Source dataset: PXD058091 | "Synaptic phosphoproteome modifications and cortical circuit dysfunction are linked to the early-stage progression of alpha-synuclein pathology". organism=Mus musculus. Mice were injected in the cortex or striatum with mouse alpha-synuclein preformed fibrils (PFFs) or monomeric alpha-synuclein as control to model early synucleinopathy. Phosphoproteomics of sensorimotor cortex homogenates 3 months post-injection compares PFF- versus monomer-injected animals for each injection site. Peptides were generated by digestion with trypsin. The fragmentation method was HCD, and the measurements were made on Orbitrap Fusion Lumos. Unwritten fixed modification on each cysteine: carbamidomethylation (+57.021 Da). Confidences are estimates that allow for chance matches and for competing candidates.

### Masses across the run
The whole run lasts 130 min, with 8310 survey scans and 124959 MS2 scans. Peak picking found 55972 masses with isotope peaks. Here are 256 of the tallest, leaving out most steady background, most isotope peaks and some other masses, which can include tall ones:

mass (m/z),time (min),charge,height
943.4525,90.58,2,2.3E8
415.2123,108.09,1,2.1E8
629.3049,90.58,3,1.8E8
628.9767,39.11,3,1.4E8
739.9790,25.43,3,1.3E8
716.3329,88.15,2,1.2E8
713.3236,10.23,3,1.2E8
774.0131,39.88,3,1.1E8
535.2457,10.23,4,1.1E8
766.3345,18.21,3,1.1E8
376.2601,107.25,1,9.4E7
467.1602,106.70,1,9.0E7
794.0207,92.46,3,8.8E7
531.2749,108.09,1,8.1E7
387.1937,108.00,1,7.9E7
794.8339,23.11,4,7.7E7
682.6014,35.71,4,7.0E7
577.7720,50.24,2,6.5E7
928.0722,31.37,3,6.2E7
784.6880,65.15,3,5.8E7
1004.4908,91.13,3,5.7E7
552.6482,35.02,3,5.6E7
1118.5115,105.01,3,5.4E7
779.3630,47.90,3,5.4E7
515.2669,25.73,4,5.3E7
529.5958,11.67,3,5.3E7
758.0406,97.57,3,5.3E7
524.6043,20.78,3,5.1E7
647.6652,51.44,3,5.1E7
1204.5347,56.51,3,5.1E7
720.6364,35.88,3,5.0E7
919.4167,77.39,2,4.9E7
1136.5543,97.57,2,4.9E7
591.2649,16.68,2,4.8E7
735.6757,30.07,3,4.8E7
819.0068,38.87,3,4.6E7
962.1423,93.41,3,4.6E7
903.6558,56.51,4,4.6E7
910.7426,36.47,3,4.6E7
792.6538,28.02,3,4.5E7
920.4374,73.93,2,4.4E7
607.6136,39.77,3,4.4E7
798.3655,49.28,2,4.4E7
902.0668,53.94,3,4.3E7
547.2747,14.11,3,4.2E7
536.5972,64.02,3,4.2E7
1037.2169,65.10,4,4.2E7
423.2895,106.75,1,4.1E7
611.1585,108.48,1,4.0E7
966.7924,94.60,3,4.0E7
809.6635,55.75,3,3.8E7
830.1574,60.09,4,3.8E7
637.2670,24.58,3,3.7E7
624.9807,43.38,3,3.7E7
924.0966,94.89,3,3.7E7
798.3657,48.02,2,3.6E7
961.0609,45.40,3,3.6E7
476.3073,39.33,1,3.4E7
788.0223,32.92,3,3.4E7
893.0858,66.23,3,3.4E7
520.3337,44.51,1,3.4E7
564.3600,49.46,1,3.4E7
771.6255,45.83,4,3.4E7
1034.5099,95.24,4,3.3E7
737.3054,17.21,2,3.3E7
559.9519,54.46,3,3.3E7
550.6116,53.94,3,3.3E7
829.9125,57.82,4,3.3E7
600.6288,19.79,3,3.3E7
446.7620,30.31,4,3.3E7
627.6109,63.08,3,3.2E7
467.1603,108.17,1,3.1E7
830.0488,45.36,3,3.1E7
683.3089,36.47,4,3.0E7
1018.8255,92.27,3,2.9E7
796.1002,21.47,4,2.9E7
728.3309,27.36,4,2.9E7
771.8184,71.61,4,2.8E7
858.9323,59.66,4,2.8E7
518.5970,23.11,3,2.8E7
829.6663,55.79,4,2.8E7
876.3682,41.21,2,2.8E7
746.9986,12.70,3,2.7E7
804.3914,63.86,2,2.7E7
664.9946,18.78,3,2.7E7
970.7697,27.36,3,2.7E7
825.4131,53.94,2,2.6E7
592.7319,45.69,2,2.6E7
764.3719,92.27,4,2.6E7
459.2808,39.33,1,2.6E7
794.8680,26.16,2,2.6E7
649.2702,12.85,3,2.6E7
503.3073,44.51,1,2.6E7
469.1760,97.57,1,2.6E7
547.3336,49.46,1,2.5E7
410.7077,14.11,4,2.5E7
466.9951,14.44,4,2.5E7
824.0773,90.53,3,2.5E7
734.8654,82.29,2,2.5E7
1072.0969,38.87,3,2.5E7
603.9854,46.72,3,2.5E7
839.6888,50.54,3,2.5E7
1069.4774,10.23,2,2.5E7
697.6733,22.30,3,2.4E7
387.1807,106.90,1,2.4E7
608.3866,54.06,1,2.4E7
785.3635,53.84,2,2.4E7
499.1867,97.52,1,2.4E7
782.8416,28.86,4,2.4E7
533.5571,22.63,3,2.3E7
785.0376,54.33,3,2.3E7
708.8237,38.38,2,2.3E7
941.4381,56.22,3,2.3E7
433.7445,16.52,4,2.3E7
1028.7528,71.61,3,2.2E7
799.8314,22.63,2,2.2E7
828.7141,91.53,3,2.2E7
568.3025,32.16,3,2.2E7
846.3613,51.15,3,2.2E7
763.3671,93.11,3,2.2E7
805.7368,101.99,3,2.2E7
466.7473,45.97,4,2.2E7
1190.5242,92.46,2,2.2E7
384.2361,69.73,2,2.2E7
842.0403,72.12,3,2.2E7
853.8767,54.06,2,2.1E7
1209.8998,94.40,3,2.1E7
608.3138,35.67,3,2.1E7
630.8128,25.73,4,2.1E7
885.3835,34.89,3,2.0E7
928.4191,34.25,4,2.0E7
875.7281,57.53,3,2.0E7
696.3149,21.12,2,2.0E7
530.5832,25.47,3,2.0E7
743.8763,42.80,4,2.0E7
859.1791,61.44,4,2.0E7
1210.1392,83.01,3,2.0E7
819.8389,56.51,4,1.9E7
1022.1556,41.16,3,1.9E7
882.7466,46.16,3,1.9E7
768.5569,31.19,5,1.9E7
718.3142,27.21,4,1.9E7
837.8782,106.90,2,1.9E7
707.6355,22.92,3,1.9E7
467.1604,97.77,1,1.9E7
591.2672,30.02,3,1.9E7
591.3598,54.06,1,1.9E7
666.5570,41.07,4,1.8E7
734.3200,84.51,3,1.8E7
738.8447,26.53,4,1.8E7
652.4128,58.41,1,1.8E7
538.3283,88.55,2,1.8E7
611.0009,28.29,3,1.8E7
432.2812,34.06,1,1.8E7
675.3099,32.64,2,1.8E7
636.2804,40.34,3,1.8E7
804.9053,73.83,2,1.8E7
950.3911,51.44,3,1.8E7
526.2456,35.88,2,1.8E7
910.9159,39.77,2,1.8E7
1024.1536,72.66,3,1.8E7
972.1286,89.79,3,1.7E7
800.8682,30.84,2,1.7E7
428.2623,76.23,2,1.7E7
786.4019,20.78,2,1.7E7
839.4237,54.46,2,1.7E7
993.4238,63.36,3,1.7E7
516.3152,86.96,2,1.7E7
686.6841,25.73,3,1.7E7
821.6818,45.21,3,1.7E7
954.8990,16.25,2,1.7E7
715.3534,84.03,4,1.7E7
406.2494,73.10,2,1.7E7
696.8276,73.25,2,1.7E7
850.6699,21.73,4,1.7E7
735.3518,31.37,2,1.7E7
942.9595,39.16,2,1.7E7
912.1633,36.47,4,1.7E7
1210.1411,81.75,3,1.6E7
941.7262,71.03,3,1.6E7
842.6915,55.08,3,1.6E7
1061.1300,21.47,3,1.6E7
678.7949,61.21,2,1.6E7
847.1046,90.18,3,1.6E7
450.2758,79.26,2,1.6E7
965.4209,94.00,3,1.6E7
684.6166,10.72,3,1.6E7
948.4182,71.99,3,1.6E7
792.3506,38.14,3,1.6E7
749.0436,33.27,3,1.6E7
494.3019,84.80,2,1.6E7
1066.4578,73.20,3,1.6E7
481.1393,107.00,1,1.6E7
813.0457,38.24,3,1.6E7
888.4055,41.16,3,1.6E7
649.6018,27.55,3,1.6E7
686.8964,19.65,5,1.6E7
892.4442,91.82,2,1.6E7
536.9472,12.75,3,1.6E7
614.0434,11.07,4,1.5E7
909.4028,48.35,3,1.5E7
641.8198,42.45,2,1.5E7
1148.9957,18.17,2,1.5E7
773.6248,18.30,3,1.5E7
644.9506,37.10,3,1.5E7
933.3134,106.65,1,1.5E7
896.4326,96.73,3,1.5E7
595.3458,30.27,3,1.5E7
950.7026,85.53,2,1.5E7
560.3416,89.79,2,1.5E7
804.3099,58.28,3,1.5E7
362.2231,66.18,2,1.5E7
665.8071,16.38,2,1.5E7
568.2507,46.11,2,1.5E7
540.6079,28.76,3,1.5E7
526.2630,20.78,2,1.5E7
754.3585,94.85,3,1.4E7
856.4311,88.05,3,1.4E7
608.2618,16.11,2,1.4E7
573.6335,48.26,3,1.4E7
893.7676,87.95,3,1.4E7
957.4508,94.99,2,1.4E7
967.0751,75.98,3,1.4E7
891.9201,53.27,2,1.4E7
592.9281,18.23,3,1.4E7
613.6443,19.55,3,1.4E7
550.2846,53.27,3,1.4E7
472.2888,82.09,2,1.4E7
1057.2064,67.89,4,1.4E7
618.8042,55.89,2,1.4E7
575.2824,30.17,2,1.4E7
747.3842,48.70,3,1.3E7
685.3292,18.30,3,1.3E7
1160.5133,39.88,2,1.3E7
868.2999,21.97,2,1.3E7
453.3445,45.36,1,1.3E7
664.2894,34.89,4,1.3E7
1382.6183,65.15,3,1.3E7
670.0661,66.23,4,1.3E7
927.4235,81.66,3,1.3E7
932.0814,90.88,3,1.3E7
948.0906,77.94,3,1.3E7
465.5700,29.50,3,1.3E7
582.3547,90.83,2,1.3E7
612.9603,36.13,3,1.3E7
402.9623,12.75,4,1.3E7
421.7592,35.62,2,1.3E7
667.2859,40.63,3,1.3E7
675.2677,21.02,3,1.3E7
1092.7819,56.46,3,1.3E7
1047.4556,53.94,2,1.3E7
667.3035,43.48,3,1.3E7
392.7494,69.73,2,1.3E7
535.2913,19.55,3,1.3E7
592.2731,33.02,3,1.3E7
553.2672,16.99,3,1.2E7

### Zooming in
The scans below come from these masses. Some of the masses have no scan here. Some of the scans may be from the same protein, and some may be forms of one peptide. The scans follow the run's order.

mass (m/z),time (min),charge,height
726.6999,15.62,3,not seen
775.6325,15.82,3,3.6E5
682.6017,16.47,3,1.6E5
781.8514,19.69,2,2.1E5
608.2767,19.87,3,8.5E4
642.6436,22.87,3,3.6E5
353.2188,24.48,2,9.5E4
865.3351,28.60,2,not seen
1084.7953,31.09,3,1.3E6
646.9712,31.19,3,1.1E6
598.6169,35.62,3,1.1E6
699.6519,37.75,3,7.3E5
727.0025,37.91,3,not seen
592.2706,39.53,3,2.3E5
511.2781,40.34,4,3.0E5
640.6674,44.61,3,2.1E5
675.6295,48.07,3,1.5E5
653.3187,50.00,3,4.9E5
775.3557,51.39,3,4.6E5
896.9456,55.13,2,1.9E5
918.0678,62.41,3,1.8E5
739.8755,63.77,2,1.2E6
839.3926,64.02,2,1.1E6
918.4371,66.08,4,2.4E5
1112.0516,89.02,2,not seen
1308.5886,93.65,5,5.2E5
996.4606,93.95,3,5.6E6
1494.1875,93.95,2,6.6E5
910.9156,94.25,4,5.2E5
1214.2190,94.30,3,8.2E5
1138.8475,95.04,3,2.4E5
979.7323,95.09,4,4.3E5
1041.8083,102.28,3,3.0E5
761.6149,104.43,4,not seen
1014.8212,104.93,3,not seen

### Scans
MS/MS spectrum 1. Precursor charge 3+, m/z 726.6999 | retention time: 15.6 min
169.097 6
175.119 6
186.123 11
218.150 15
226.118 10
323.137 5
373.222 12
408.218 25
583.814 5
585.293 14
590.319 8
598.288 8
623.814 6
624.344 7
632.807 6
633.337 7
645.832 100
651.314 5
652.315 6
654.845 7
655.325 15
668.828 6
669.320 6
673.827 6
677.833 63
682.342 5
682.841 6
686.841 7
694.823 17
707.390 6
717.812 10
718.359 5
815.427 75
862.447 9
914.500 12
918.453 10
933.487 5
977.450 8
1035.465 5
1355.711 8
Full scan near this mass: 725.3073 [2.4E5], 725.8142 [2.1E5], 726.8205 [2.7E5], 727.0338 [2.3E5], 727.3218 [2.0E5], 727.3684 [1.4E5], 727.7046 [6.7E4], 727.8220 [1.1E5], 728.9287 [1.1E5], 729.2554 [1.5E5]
Top candidate: GKSASS[Phospho]PKPDTKVPQATAEAK, 50%; GKS[Phospho]ASSPKPDTKVPQATAEAK, 20%; GKSAS[Phospho]SPKPDTKVPQATAEAK, 15%; other, 15%
Fragment matches for the leading candidate: 218.150 y2; 590.319 y6; 718.359 y7; 815.427 y8; 408.218 y8++; 914.500 y9; 1355.711 y13; 186.123 b2; 1035.465 b10; 632.807 b12++; 682.342 b13++; 169.097 b2-NH3; 583.814 b12-H3PO4++; 633.337 b13-H3PO4++; 673.827 b13-NH3++; 598.288 internal-PQATAE; 682.841 b13++ isotope

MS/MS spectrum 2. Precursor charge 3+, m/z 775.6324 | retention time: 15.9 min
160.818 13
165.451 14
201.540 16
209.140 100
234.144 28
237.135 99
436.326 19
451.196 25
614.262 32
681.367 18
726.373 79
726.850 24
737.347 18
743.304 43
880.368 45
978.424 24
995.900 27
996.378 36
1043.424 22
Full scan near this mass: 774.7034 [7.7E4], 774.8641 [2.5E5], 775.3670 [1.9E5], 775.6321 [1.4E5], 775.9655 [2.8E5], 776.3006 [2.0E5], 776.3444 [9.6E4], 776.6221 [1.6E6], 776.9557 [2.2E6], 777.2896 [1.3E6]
Top candidate: HVTS[Phospho]NASDSESSYHEYGCSK, 20%; HVTSNAS[Phospho]DSESSYHEYGCSK, 20%; HVTSNASDS[Phospho]ESSYHEYGCSK, 20%; HVTSNASDSES[Phospho]SYHEYGCSK, 15%; other, 25%
Fragment matches for the leading candidate: 234.144 y2; 451.196 y4; 614.262 y5; 743.304 y6; 880.368 y7; 1043.424 y8; 237.135 b2; 995.900 y18-H3PO4++; 209.140 a2

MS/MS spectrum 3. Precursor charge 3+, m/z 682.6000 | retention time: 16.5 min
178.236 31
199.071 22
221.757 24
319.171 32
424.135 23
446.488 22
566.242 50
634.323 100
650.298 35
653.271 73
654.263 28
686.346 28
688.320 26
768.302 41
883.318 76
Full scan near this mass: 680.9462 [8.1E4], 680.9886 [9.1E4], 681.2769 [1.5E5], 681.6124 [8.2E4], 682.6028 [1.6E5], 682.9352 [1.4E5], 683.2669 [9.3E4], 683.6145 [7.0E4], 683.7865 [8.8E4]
Top candidate: SQS[Phospho]LHSVGGTEDDSSCGSR, 35%; S[Phospho]QSLHSVGGTEDDSSCGSR, 25%; SQSLHS[Phospho]VGGTEDDSSCGSR, 25%; SQSLHSVGGT[Phospho]EDDSSCGSR, 5%
Fragment matches for the leading candidate: 319.171 y3; 566.242 y5; 653.271 y6; 768.302 y7; 883.318 y8; 199.071 b2-NH3

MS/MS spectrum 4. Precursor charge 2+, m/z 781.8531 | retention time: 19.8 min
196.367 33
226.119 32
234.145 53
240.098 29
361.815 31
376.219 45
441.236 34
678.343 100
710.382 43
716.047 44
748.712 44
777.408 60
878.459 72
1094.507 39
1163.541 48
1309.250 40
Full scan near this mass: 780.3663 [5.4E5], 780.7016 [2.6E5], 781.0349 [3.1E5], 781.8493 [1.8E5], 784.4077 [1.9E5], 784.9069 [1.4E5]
Top candidate: LSTSS[Phospho]ETVNSTAASK, 40%; LSTS[Phospho]SETVNSTAASK, 40%; LS[Phospho]TSSETVNSTAASK, 5%; other, 15%
Fragment matches for the leading candidate: 234.145 y2; 376.219 y4; 678.343 y7; 777.408 y8; 878.459 y9

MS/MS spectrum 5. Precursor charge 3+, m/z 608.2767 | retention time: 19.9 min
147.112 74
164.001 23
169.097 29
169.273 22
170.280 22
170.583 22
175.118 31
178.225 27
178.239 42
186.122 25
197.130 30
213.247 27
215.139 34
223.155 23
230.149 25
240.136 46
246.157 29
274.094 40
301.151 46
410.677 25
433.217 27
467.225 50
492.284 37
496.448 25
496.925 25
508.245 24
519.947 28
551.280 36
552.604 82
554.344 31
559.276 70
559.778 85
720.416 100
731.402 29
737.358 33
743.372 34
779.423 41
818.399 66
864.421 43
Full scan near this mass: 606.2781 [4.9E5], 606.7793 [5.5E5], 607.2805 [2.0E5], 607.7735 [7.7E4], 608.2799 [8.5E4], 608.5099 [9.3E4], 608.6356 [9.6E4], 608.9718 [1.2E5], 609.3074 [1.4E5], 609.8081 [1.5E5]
Top candidate: unidentified

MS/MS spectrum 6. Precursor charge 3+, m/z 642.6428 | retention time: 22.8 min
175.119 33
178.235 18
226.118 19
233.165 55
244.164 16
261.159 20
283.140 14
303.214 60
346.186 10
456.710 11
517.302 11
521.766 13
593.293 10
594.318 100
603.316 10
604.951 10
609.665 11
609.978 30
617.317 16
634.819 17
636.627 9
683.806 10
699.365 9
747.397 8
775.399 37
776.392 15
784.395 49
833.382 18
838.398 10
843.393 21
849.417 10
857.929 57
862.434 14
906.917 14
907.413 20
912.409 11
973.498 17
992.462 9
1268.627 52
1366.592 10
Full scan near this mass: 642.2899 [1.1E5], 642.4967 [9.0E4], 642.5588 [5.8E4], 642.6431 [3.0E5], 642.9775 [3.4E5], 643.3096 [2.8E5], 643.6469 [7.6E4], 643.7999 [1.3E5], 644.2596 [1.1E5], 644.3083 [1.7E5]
Top candidate: IFGNKPES[Phospho]PTSAAQDKR, 98%
Fragment matches: 175.119 y1; 303.214 y2; 775.399 y7; 973.498 y9; 1366.592 y12; 683.806 y12++; 833.382 y15++; 906.917 y16++; 261.159 b2; 521.766 y10-H3PO4++; 1268.627 y12-H3PO4; 634.819 y12-H3PO4++; 784.395 y15-H3PO4++; 857.929 y16-H3PO4++; 233.165 a2; 609.978 p-H3PO4+++; 636.627 p-H2O+++; 907.413 y16++ isotope

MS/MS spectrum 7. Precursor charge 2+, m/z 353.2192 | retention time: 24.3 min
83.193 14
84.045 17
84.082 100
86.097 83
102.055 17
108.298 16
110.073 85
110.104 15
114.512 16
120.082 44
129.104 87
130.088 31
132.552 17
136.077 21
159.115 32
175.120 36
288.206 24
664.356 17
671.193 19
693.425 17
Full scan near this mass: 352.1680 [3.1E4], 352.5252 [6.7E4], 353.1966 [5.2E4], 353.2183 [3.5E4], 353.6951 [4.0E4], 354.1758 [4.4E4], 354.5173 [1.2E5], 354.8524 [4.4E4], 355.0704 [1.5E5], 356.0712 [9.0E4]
Top candidate: unassigned

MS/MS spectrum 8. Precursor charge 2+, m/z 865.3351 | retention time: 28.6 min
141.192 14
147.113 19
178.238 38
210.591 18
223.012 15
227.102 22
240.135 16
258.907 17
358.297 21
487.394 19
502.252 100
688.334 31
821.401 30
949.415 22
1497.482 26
Top candidate: TASDS[Phospho]DEQQWPEEK, 25%; TAS[Phospho]DSDEQQWPEEK, 25%; T[Phospho]ASDSDEQQWPEEK, 15%; other, 35%
Fragment matches for the leading candidate: 147.113 y1; 502.252 y4; 688.334 y5

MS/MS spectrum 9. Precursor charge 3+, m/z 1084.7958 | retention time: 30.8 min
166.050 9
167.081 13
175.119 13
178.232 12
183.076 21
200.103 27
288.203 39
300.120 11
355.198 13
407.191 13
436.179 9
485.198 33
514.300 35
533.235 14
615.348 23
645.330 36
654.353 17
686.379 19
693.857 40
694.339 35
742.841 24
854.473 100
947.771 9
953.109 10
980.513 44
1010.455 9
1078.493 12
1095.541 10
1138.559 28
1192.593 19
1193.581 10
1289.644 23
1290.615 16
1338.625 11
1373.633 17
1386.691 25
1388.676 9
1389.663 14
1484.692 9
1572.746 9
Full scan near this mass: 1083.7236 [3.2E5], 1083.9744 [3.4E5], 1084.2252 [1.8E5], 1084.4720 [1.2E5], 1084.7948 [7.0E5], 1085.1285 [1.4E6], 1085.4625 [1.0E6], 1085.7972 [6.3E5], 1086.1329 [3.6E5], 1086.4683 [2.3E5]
Top candidate: AQPSDNAPEKGNKS[Phospho]PS[Phospho]PPPDGS[Phospho]PAATPEIR, 50%; AQPS[Phospho]DNAPEKGNKSPS[Phospho]PPPDGS[Phospho]PAATPEIR, 10%; AQPS[Phospho]DNAPEKGNKS[Phospho]PSPPPDGS[Phospho]PAATPEIR, 10%; other, 30%
Fragment matches for the leading candidate: 175.119 y1; 288.203 y2; 514.300 y4; 615.348 y5; 686.379 y6; 854.473 y8; 1078.493 y10; 1484.692 y14; 742.841 y14++; 200.103 b2; 980.513 y10-H3PO4; 1095.541 y11-H3PO4; 1192.593 y12-H3PO4; 1289.644 y13-H3PO4; 645.330 y13-H3PO4++; 1386.691 y14-H3PO4; 693.857 y14-H3PO4++; 183.076 b2-NH3; 300.120 internal-PSD; 355.198 internal-PEK; 407.191 internal-PPPD; 485.198 internal-PSDNA; 654.353 internal-PEKGNK

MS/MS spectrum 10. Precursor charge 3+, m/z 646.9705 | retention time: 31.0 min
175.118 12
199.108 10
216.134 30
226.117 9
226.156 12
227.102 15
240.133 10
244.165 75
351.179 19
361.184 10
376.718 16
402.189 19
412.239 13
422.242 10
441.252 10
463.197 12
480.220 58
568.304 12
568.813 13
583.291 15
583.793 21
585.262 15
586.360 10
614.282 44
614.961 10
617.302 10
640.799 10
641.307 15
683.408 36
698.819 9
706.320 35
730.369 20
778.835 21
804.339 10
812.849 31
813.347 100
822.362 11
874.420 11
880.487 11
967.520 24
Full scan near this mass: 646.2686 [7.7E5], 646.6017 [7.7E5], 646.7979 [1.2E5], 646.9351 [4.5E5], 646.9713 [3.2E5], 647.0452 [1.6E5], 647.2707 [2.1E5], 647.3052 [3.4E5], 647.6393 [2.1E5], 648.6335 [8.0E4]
Top candidate: VNHEPEPASGAS[Phospho]PGATIPK, 99%
Fragment matches: 244.165 y2; 586.360 y6; 683.408 y7; 617.302 y13++; 351.179 b3; 480.220 b4; 706.320 b6; 402.189 b7++; 874.420 b8; 226.156 y2-H2O; 376.718 y8-H3PO4++; 412.239 y9-H3PO4++; 880.487 y10-H3PO4; 967.520 y11-H3PO4; 568.304 y13-H3PO4++; 463.197 b4-NH3; 641.307 p-NH3+++; 199.108 internal-EP-CO; 227.102 internal-EP

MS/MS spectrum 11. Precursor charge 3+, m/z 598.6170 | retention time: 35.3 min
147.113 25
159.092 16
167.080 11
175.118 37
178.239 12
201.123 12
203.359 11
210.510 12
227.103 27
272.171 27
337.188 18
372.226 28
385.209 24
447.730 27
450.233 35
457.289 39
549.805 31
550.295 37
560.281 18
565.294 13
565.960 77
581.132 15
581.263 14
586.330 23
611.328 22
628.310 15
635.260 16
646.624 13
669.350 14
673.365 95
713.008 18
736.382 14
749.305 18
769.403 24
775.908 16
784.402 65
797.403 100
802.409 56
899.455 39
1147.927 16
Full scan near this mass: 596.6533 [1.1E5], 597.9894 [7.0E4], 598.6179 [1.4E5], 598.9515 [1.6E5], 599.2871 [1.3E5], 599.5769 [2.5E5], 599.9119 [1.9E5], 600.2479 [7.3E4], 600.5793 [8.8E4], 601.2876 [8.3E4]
Top candidate: GAGSRLS[Phospho]WPESEGKPR, 60%; GAGS[Phospho]RLSWPESEGKPR, 40%
Fragment matches for the leading candidate: 175.118 y1; 272.171 y2; 457.289 y4; 586.330 y5; 673.365 y6; 337.188 y6++; 802.409 y7; 899.455 y8; 450.233 y8++; 784.402 y7-H2O; 611.328 b7-H3PO4; 797.403 b8-H3PO4; 447.730 b9-H3PO4++; 565.960 p-H3PO4+++; 227.103 internal-PE; 159.092 imm. W

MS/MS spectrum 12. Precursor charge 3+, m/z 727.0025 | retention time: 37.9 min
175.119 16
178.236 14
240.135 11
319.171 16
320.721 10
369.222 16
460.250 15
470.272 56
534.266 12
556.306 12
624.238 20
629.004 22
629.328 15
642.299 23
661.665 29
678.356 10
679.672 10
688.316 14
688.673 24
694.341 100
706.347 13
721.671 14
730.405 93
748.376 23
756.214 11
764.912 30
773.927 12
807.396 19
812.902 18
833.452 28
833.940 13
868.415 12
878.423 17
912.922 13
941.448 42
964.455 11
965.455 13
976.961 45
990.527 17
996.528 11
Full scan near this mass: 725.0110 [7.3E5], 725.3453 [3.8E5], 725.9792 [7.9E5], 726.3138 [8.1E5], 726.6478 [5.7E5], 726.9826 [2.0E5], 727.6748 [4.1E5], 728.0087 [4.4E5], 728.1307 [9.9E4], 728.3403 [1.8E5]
Top candidate: KAGS[Phospho]MEVLSETSSSRPGGYR, 90%
Fragment matches: 175.119 y1; 534.266 y10++; 642.299 y12++; 748.376 y14++; 812.902 y15++; 878.423 y16++; 941.448 y18-H3PO4++; 976.961 y19-H3PO4++; 240.135 b3-NH3; 694.341 p-H3PO4+++

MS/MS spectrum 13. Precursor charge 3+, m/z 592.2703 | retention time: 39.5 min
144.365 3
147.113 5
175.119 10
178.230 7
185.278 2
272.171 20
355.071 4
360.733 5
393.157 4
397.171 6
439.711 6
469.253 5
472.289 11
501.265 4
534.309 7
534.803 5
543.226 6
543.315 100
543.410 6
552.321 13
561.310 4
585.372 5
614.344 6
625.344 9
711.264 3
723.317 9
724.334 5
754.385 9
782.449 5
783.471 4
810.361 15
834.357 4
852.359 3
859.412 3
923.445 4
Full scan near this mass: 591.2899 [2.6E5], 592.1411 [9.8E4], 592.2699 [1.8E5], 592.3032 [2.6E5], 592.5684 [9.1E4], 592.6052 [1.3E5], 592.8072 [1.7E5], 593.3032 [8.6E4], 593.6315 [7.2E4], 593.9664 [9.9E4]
Top candidate: VCHLGDQLEGVNT[Phospho]PR, 99%
Fragment matches: 175.119 y1; 272.171 y2; 723.317 y6; 852.359 y7; 810.361 b7; 923.445 b8; 469.253 y4-H3PO4; 625.344 y6-H3PO4; 754.385 y7-H3PO4

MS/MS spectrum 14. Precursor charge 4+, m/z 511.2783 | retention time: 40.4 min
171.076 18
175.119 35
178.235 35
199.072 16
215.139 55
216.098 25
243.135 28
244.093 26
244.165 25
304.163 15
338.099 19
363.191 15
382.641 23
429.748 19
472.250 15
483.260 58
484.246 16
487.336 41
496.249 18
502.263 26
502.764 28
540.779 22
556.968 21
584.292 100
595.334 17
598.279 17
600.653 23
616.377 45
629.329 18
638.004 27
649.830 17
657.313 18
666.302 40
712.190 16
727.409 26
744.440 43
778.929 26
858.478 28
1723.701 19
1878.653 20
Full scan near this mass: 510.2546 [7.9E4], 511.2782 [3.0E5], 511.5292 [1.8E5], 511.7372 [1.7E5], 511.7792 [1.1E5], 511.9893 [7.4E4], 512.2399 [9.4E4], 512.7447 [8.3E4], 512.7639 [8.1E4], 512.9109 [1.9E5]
Top candidate: IENELKEINTNQEALKR, 99%
Fragment matches: 175.119 y1; 487.336 y4; 616.377 y5; 744.440 y6; 858.478 y7; 429.748 y7++; 778.929 y13++; 600.653 y15+++; 243.135 b2; 727.409 b6; 649.830 b11++; 584.292 b10-NH3++; 215.139 a2; 216.098 internal-NT; 244.093 internal-EN

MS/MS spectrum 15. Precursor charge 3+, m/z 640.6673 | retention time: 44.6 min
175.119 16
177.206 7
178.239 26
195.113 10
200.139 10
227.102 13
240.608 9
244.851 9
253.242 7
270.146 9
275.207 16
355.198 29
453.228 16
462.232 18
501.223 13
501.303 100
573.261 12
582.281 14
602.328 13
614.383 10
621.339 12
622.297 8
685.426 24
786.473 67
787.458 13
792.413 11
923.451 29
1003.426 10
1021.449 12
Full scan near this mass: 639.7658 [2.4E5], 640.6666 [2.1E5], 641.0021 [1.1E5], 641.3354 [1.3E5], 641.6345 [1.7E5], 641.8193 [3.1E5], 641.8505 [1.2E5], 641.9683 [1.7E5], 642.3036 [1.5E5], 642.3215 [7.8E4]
Top candidate: LTHS[Phospho]LSTSNITAIPEKK, 30%; LTHSLS[Phospho]TSNITAIPEKK, 25%; LT[Phospho]HSLSTSNITAIPEKK, 15%; LTHSLSTS[Phospho]NITAIPEKK, 10%; other, 20%
Fragment matches for the leading candidate: 275.207 y2; 501.303 y4; 614.383 y5; 685.426 y6; 786.473 y7; 1021.449 b9; 621.339 b6-H3PO4; 923.451 b9-H3PO4; 1003.426 b9-H2O; 462.232 b9-H3PO4++; 227.102 internal-PE; 355.198 internal-PEK

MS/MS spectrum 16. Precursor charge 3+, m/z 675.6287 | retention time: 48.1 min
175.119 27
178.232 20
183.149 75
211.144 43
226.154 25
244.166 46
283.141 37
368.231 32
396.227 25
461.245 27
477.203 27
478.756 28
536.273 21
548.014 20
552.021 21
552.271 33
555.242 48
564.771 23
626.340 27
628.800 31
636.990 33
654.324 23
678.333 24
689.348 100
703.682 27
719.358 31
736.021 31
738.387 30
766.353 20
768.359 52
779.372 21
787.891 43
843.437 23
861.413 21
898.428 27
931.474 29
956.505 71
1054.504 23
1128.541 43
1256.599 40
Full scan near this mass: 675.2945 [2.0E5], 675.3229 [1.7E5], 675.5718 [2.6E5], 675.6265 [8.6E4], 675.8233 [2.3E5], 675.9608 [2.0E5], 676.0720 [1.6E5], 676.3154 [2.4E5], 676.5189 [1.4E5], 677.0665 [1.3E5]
Top candidate: ADSLDAPCAS[Phospho]PGLPTQDTK at M+1, 55%; other, 45%
Fragment matches: 689.348 y6; 956.505 y9; 478.756 y9++; 1256.599 y12-H3PO4; 628.800 y12-H3PO4++; 555.242 b6-H2O

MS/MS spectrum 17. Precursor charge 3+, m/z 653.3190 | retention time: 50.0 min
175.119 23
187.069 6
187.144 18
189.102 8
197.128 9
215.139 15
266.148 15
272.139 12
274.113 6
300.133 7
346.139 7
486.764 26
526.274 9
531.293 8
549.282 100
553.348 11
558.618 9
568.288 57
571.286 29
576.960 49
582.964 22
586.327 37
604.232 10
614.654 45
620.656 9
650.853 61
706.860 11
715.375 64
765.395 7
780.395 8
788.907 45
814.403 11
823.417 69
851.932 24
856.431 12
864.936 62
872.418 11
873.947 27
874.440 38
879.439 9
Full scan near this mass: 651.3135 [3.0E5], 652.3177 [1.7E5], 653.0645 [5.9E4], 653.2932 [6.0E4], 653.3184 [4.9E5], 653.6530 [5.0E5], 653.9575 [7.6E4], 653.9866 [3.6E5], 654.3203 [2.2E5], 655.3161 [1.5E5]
Top candidate: ITS[Phospho]FEEAKGLDRINER, 99%
Fragment matches: 175.119 y1; 531.293 y4; 266.148 y4++; 486.764 y8++; 586.327 y10++; 650.853 y11++; 715.375 y12++; 788.907 y13++; 526.274 y13+++; 215.139 b2; 706.860 y12-NH3++; 780.395 y13-NH3++; 823.417 y14-H3PO4++; 873.947 y15-H3PO4++; 197.128 b2-H2O; 187.144 a2; 620.656 p-H3PO4+++

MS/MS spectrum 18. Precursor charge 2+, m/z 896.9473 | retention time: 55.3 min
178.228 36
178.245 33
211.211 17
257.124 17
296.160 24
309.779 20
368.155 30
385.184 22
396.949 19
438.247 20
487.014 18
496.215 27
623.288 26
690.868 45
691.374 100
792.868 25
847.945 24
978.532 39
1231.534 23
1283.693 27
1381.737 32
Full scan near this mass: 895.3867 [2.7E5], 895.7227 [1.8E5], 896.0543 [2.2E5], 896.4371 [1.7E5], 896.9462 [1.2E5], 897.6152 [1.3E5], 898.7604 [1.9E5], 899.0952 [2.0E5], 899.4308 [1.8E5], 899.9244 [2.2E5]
Top candidate: unidentified

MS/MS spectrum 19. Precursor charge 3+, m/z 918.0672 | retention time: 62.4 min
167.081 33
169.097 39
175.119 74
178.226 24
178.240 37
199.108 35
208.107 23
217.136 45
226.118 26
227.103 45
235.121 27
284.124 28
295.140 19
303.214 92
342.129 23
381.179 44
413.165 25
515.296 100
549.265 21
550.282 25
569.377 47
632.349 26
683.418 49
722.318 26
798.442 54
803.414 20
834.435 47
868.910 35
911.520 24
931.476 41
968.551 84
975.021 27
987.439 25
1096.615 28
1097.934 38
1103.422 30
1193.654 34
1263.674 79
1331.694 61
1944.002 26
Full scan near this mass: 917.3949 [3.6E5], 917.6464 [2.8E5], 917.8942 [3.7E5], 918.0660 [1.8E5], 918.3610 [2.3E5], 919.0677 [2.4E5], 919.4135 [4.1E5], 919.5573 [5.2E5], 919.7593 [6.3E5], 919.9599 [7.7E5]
Top candidate: TQAQHSS[Phospho]PGEMASS[Phospho]PQGLDNPALLR, 30%; TQAQHSS[Phospho]PGEMAS[Phospho]SPQGLDNPALLR, 20%; T[Phospho]QAQHSSPGEMASS[Phospho]PQGLDNPALLR, 15%; TQAQHS[Phospho]SPGEMASS[Phospho]PQGLDNPALLR, 10%; other, 25%
Fragment matches for the leading candidate: 175.119 y1; 569.377 y5; 683.418 y6; 798.442 y7; 911.520 y8; 968.551 y9; 1096.615 y10; 1193.654 y11; 1103.422 b10; 284.124 b3-NH3; 722.318 b7-H3PO4

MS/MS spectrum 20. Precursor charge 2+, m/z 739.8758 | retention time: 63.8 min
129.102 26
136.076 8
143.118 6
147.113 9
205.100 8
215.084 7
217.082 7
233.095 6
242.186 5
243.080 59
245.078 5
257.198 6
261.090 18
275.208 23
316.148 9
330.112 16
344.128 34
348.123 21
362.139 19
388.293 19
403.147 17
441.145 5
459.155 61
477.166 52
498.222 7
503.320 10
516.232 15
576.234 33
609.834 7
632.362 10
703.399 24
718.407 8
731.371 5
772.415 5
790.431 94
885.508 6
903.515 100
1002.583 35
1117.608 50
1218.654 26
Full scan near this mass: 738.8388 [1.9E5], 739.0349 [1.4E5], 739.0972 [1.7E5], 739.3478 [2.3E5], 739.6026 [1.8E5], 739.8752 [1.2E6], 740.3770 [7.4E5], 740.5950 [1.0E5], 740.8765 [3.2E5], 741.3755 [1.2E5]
Top candidate: [Acetyl]-SMTDVLSAEDIKK, 99%
Fragment matches: 147.113 y1; 275.208 y2; 388.293 y3; 503.320 y4; 632.362 y5; 703.399 y6; 790.431 y7; 903.515 y8; 1002.583 y9; 1117.608 y10; 1218.654 y11; 609.834 y11++; 261.090 b2; 362.139 b3; 477.166 b4; 576.234 b5; 129.102 y1-H2O; 257.198 y2-H2O; 772.415 y7-H2O; 885.508 y8-H2O; 243.080 b2-H2O; 344.128 b3-H2O; 459.155 b4-H2O; 233.095 a2; 217.082 internal-TD; 242.186 internal-IK; 245.078 internal-ED; 316.148 internal-TDV; 330.112 internal-MTD-H2O; 348.123 internal-MTD; 403.147 internal-SAED

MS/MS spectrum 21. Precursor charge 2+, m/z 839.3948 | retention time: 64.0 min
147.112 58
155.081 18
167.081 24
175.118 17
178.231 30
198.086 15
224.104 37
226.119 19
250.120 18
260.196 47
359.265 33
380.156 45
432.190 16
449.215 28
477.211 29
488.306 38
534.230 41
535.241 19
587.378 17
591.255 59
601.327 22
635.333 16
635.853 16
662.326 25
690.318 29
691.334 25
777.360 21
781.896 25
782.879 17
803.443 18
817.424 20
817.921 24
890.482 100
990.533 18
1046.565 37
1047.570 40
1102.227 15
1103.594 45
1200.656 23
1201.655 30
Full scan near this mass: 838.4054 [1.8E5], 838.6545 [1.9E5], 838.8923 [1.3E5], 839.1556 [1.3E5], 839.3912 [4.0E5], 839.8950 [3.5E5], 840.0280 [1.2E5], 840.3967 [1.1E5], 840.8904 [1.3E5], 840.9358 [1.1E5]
Top candidate: [Gln->pyro-Glu]-QAQS[Phospho]PGGVSSEVEVLK, 99%
Fragment matches: 147.112 y1; 260.196 y2; 359.265 y3; 488.306 y4; 587.378 y5; 803.443 y7; 890.482 y8; 1046.565 y10; 1103.594 y11; 1200.656 y12; 635.333 y13-H3PO4++; 380.156 b4-H3PO4; 477.211 b5-H3PO4; 534.230 b6-H3PO4; 591.255 b7-H3PO4; 690.318 b8-H3PO4; 777.360 b9-H3PO4; 155.081 a2; 1047.570 y10 isotope; 1201.655 y12 isotope

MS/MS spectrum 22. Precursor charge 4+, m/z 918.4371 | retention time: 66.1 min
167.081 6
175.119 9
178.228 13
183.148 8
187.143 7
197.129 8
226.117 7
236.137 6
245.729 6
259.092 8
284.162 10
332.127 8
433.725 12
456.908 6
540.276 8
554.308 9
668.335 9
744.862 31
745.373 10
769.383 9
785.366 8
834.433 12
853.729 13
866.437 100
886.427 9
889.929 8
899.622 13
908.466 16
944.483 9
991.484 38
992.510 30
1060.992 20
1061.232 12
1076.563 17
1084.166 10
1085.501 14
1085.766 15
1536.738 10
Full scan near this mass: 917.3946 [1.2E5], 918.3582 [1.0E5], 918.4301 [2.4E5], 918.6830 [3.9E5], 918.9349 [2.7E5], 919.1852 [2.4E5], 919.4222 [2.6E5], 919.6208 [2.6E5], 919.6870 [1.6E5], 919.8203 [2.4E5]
Top candidate: ITSVSTGNLCTEEQS[Phospho]PPPRPEAYPIPTQTYTR, 30%; IT[Phospho]SVSTGNLCTEEQSPPPRPEAYPIPTQTYTR, 10%; ITS[Phospho]VSTGNLCTEEQSPPPRPEAYPIPTQTYTR, 5%; ITSVS[Phospho]TGNLCTEEQSPPPRPEAYPIPTQTYTR, 5%; other, 50%
Fragment matches for the leading candidate: 175.119 y1; 540.276 y4; 668.335 y5; 769.383 y6; 866.437 y7; 433.725 y7++; 1076.563 y9; 992.510 y17++; 197.129 b2-H2O; 284.162 b3-H2O; 187.143 a2; 259.092 internal-EE

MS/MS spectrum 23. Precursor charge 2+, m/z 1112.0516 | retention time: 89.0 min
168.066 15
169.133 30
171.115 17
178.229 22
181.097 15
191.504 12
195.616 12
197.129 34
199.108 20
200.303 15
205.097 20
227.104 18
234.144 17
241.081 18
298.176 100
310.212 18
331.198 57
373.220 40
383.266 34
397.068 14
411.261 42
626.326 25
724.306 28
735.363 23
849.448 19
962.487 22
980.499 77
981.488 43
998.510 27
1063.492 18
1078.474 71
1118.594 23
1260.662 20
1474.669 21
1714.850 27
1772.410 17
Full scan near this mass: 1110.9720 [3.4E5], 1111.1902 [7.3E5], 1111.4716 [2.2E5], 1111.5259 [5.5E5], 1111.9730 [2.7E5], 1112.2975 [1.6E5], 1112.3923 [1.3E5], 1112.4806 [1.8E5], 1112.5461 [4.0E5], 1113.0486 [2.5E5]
Top candidate: TPVLPSGPPIADPWAPSS[Phospho]PTR, 80%; TPVLPSGPPIADPWAPS[Phospho]SPTR, 10%
Fragment matches for the leading candidate: 373.220 y3; 724.306 y6; 1078.474 y9; 1474.669 y13; 199.108 b2; 298.176 b3; 411.261 b4; 626.326 y6-H3PO4; 980.499 y9-H3PO4; 1714.850 y17-H3PO4; 181.097 b2-H2O; 171.115 a2; 383.266 a4; 169.133 internal-PV-CO; 197.129 internal-PV; 310.212 internal-PVL

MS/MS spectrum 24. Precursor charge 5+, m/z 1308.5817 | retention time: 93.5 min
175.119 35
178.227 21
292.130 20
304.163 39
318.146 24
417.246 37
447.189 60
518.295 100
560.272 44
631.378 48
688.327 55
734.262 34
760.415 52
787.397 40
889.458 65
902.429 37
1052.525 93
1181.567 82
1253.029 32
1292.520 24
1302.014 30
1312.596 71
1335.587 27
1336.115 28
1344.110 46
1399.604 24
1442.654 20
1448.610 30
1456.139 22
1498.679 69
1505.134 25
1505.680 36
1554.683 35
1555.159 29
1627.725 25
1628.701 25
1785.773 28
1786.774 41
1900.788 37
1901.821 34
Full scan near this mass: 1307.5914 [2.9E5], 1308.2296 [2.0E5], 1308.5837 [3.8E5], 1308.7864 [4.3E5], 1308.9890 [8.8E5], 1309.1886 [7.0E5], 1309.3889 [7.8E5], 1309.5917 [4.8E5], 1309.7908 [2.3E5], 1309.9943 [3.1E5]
Top candidate: unidentified

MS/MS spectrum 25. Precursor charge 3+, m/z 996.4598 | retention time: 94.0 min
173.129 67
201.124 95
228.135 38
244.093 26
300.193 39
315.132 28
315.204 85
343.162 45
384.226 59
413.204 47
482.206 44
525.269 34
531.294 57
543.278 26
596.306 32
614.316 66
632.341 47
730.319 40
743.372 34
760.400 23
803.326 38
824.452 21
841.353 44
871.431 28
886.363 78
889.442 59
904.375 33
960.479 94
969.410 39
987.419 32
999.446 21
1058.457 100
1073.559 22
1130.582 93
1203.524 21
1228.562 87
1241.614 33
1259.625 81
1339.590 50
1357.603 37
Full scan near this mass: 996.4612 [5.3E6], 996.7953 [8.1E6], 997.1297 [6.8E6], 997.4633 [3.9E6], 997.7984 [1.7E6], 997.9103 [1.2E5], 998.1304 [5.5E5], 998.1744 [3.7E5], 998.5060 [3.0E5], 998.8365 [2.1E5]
Top candidate: SLVQDAPLSDCTETIEGLAEQTFS[Phospho]PAK, 99%
Fragment matches: 315.204 y3; 482.206 y4; 730.319 y6; 987.419 y8; 1058.457 y9; 1228.562 y11; 1357.603 y12; 201.124 b2; 300.193 b3; 543.278 b5; 614.316 b6; 824.452 b8; 384.226 y4-H3PO4; 531.294 y5-H3PO4; 632.341 y6-H3PO4; 760.400 y7-H3PO4; 841.353 y7-NH3; 889.442 y8-H3PO4; 969.410 y8-H2O; 960.479 y9-H3PO4; 1073.559 y10-H3PO4; 1130.582 y11-H3PO4; 1259.625 y12-H3PO4; 1339.590 y12-H2O; 525.269 b5-H2O; 596.306 b6-H2O; 173.129 a2; 228.135 internal-VQ; 244.093 internal-QD; 315.132 internal-QDA; 343.162 internal-VQD; 413.204 internal-PLSD

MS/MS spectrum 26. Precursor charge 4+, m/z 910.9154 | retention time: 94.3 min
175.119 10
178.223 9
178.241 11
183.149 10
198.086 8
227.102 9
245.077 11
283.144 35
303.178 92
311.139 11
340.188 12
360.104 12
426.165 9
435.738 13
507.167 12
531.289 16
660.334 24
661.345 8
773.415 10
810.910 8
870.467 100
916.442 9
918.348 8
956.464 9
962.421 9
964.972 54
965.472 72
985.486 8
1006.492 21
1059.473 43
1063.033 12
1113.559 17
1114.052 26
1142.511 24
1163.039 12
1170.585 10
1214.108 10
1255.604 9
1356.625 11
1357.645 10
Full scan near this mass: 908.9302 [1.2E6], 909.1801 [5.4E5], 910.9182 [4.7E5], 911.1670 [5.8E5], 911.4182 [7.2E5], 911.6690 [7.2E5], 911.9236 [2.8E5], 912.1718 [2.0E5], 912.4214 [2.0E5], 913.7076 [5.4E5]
Top candidate: YFDDEFTAQSITIT[Phospho]PPDRYDSLDPLELDQR, 99%
Fragment matches: 175.119 y1; 303.178 y2; 531.289 y4; 660.334 y5; 773.415 y6; 870.467 y7; 435.738 y7++; 985.486 y8; 916.442 y15++; 964.972 y16++; 311.139 b2; 426.165 b3; 918.348 b7; 956.464 y16-NH3++; 1006.492 y17-H3PO4++; 1063.033 y18-H3PO4++; 1113.559 y19-H3PO4++; 283.144 a2; 245.077 internal-DE; 340.188 internal-PLE; 360.104 internal-DDE; 965.472 y16++ isotope; 1114.052 y19-H3PO4++ isotope

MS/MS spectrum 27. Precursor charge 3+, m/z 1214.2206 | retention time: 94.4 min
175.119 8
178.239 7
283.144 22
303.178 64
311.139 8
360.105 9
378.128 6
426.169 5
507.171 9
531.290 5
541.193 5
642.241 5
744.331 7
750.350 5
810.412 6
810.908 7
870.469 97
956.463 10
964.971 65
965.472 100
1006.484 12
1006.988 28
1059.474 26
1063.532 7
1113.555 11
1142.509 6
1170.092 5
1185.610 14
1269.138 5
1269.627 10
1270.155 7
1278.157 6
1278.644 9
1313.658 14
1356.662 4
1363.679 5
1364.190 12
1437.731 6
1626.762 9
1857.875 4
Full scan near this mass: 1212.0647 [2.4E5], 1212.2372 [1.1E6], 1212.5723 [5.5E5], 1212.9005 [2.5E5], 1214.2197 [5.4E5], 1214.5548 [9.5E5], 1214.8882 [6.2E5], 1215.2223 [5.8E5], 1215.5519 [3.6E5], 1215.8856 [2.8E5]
Same neutral mass as scan 26, in a different charge state and at about the same time. The peaks in common include that scan's b2, b3, y1, y2, y4, y7 and y16++.
Top candidate: YFDDEFTAQSITIT[Phospho]PPDRYDSLDPLELDQR, 85%; other, 15%
Fragment matches: 175.119 y1; 303.178 y2; 531.290 y4; 870.469 y7; 1185.610 y10; 810.412 y13++; 964.971 y16++; 311.139 b2; 426.169 b3; 541.193 b4; 956.463 y16-NH3++; 1006.484 y17-H3PO4++; 1113.555 y19-H3PO4++; 1170.092 y20-H3PO4++; 1363.679 y24-H3PO4++; 283.144 a2; 360.105 internal-DDE; 378.128 internal-FDD; 507.171 internal-FDDE; 744.331 internal-PPDRYD; 810.908 y13++ isotope; 965.472 y16++ isotope; 1006.988 y17-H3PO4++ isotope; 1364.190 y24-H3PO4++ isotope

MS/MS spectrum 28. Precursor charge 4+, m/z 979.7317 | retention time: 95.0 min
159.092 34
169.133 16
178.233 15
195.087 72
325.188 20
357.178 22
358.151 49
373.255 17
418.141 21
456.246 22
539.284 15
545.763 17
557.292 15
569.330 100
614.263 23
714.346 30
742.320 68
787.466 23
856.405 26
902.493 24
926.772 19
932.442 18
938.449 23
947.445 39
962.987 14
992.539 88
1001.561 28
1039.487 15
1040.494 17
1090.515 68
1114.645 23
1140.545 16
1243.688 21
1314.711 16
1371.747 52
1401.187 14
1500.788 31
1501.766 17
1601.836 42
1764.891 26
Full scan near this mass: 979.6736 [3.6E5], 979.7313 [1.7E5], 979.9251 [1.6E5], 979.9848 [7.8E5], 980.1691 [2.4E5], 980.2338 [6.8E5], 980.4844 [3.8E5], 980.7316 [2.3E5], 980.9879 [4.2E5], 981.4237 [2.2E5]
Top candidate: QCEPVQPVTTWEIASLPSTAVTSETLPGSLS[Phospho]PPVEK, 50%; QCEPVQPVTTWEIASLPSTAVTSETLPGS[Phospho]LSPPVEK, 5%; other, 45%
Fragment matches for the leading candidate: 569.330 y5; 1090.515 y10; 545.763 y10++; 418.141 b3; 614.263 b5; 742.320 b6; 938.449 b8; 1039.487 b9; 1140.545 b10; 992.539 y10-H3PO4; 325.188 internal-PVQ; 357.178 internal-PSTA; 456.246 internal-PSTAV; 557.292 internal-PSTAVT; 714.346 internal-PVTTWE; 159.092 imm. W; 1040.494 b9 isotope
Looks chimeric with: GHYTEGAELVDSVLDVVR, charge 2, m/z 980.00; its peaks: 195.087 b2; 358.151 b3; 373.255 y3; 787.466 y7; 902.493 y8; 1001.561 y9; 1114.645 y10; 1243.688 y11; 1371.747 y13; 1500.788 y14; 1601.836 y15

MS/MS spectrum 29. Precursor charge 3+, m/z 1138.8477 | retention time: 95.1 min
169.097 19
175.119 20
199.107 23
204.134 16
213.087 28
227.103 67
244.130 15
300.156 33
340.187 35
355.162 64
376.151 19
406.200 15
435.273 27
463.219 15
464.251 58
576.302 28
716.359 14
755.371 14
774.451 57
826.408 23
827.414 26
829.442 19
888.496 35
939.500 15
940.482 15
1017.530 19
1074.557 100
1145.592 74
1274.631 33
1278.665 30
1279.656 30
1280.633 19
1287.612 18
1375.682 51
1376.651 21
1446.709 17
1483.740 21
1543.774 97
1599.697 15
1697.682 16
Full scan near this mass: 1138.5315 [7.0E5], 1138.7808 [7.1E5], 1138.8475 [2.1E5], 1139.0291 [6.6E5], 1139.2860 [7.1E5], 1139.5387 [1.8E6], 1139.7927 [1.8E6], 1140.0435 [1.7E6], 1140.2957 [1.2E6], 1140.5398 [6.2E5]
Top candidate: DSSLSQVCSPAADPEEEEPVY[Phospho]IEMVGNILR, 55%; ALYESEENCEVDPIKCTAS[Phospho]SLAEHQANLR, 5%; other, 40%
Fragment matches for the leading candidate: 175.119 y1; 1287.612 y10; 1483.740 y12

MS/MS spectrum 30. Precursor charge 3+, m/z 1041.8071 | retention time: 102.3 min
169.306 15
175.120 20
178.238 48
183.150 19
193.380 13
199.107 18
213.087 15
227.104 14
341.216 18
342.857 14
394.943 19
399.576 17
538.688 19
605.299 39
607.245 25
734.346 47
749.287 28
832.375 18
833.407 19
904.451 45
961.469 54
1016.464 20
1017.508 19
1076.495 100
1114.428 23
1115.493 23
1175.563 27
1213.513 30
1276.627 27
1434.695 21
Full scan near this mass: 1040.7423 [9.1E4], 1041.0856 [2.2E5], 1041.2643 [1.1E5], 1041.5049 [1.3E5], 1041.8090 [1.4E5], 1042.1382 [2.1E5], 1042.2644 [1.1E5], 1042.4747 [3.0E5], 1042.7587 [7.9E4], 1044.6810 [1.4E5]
Top candidate: S[Phospho]PS[Phospho]QSSLPAVVVETFSATVN[Deamidated]GAVEGSAGTGR, 90%
Fragment matches: 175.120 y1; 605.299 y7; 734.346 y8; 833.407 y9; 904.451 y10; 961.469 y11; 1076.495 y12; 1175.563 y13; 1276.627 y14; 1434.695 y16; 1114.428 b10; 1213.513 b11; 749.287 b7-H3PO4; 1016.464 b10-H3PO4; 1115.493 b11-H3PO4

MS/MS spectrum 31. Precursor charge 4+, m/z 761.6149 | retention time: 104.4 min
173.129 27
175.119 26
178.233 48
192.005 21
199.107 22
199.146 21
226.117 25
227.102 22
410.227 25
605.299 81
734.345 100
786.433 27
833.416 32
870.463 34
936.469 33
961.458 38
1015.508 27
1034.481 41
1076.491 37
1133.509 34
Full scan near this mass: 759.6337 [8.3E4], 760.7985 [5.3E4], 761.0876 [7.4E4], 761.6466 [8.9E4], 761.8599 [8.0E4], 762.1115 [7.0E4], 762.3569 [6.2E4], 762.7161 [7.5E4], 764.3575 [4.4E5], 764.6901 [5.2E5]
Compared with scan 30, this peptide measures about 79.97 Da lighter. Recurring here: scan 30's y1, y7, y8, y9, y11 and y12.
Top candidate: S[Phospho]PSQSSLPAVVVETFSATVN[Deamidated]GAVEGSAGTGR, 90%
Fragment matches: 175.119 y1; 605.299 y7; 734.345 y8; 833.416 y9; 961.458 y11; 1076.491 y12; 1133.509 b11; 936.469 b10-H3PO4

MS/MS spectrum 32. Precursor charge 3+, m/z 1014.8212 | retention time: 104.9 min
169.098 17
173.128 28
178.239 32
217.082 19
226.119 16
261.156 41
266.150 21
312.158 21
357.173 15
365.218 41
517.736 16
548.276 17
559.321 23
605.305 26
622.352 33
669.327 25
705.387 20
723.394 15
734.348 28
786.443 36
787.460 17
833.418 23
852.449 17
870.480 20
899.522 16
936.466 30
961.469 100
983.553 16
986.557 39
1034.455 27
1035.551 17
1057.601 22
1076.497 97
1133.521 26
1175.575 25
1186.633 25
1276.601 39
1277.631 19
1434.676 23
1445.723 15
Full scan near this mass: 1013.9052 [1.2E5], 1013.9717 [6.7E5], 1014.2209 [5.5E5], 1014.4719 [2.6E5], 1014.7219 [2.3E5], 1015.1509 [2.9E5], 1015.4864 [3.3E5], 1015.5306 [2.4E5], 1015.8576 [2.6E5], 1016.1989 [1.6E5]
Compared with scan 31, this peptide measures about 0.99 Da lighter. The peaks in common include scan 31's b11, y7, y8, y9 and y11.
Top candidate: S[Phospho]PSQSSLPAVVVETFSATVNGAVEGSAGTGR, 70%; SPSQSS[Phospho]LPAVVVETFSATVNGAVEGSAGTGR, 5%; SPSQS[Phospho]SLPAVVVETFSATVNGAVEGSAGTGR, 5%; other, 20%
Fragment matches for the leading candidate: 548.276 y6; 605.305 y7; 734.348 y8; 833.418 y9; 961.469 y11; 1034.455 b10; 1133.521 b11; 669.327 b7-H3PO4; 936.466 b10-H3PO4; 1035.551 b11-H3PO4

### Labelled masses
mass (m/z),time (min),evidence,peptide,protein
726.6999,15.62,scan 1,GKSASS[Phospho]PKPDTKVPQATAEAK (site uncertain),Cend1
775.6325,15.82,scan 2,HVTS[Phospho]NASDSESSYHEYGCSK (only a guess),"a variant or close relative of Dlg1, if the peptide is right"
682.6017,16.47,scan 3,SQS[Phospho]LHSVGGTEDDSSCGSR (site uncertain),Nyap2
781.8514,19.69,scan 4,LSTSS[Phospho]ETVNSTAASK (site uncertain),Nyap2
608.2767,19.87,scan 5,unlabelled,-
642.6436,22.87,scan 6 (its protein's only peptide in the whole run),IFGNKPES[Phospho]PTSAAQDKR,Nphp4 (rests on one peptide)
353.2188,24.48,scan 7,unlabelled,-
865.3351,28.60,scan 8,TASDS[Phospho]DEQQWPEEK (only a guess),"Pds5b, if the peptide is right"
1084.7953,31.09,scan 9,AQPSDNAPEKGNKS[Phospho]PS[Phospho]PPPDGS[Phospho]PAATPEIR (uncertain),"Bin1, if the peptide is right"
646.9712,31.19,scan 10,VNHEPEPASGAS[Phospho]PGATIPK,Bin1
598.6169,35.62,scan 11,GAGSRLS[Phospho]WPESEGKPR (site uncertain),Agap2
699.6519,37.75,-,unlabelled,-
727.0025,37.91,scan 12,KAGS[Phospho]MEVLSETSSSRPGGYR,Ppip5k1
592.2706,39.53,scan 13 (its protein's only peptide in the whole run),VCHLGDQLEGVNT[Phospho]PR,Exoc5 (rests on one peptide)
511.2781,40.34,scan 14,IENELKEINTNQEALKR,Atp6v0a1
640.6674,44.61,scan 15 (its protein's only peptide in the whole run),LTHS[Phospho]LSTSNITAIPEKK (only a guess),"Mdm4, if the peptide is right (rests on one peptide)"
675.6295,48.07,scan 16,ADSLDAPCAS[Phospho]PGLPTQDTK at M+1 (uncertain),"Znf365, if the peptide is right"
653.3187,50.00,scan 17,ITS[Phospho]FEEAKGLDRINER,Ppp3ca
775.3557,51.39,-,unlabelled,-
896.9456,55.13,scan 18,unlabelled,-
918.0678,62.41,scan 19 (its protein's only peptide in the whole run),TQAQHSS[Phospho]PGEMASS[Phospho]PQGLDNPALLR (only a guess),"Ddi2, if the peptide is right (rests on one peptide)"
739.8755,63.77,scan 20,[Acetyl]-SMTDVLSAEDIKK,Pvalb
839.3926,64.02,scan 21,[Gln->pyro-Glu]-QAQS[Phospho]PGGVSSEVEVLK,Ppfia3
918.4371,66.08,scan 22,ITSVSTGNLCTEEQS[Phospho]PPPRPEAYPIPTQTYTR (only a guess),"Afdn, if the peptide is right"
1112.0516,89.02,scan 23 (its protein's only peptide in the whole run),TPVLPSGPPIADPWAPSS[Phospho]PTR (site uncertain),Epn3 (rests on one peptide)
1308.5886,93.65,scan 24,unlabelled,-
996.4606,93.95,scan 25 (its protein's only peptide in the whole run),SLVQDAPLSDCTETIEGLAEQTFS[Phospho]PAK,Add1 (rests on one peptide)
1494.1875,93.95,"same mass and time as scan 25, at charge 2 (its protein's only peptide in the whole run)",SLVQDAPLSDCTETIEGLAEQTFS[Phospho]PAK,Add1 (rests on one peptide)
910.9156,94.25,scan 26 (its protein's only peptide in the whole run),YFDDEFTAQSITIT[Phospho]PPDRYDSLDPLELDQR,Akt2 (rests on one peptide)
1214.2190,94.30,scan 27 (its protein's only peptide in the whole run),YFDDEFTAQSITIT[Phospho]PPDRYDSLDPLELDQR,Akt2 (rests on one peptide)
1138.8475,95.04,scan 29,DSSLSQVCSPAADPEEEEPVY[Phospho]IEMVGNILR (uncertain),"Nyap2, if the peptide is right"
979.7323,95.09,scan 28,QCEPVQPVTTWEIASLPSTAVTSETLPGSLS[Phospho]PPVEK (uncertain),"Dlg1, if the peptide is right"
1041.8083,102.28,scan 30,S[Phospho]PS[Phospho]QSSLPAVVVETFSATVN[Deamidated]GAVEGSAGTGR,a variant or close relative of Bin1
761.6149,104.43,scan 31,S[Phospho]PSQSSLPAVVVETFSATVN[Deamidated]GAVEGSAGTGR,a variant or close relative of Bin1
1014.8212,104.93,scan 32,S[Phospho]PSQSSLPAVVVETFSATVNGAVEGSAGTGR (site uncertain),a variant or close relative of Bin1

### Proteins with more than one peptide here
- Scans 3 and 4: 2 peptides of Neuronal tyrosine-phosphorylated phosphoinositide-3-kinase adapter 2 (Nyap2, Q8BM65). These scans cover residues 118-136 and 151-165 of its 682 residues. Scan 29 may belong here too.
- Scans 10, 30, 31 and 32: 2 peptides of Myc box-dependent-interacting protein 1 (Bin1, O08539) or of its close relatives. Scan 9 may belong here too.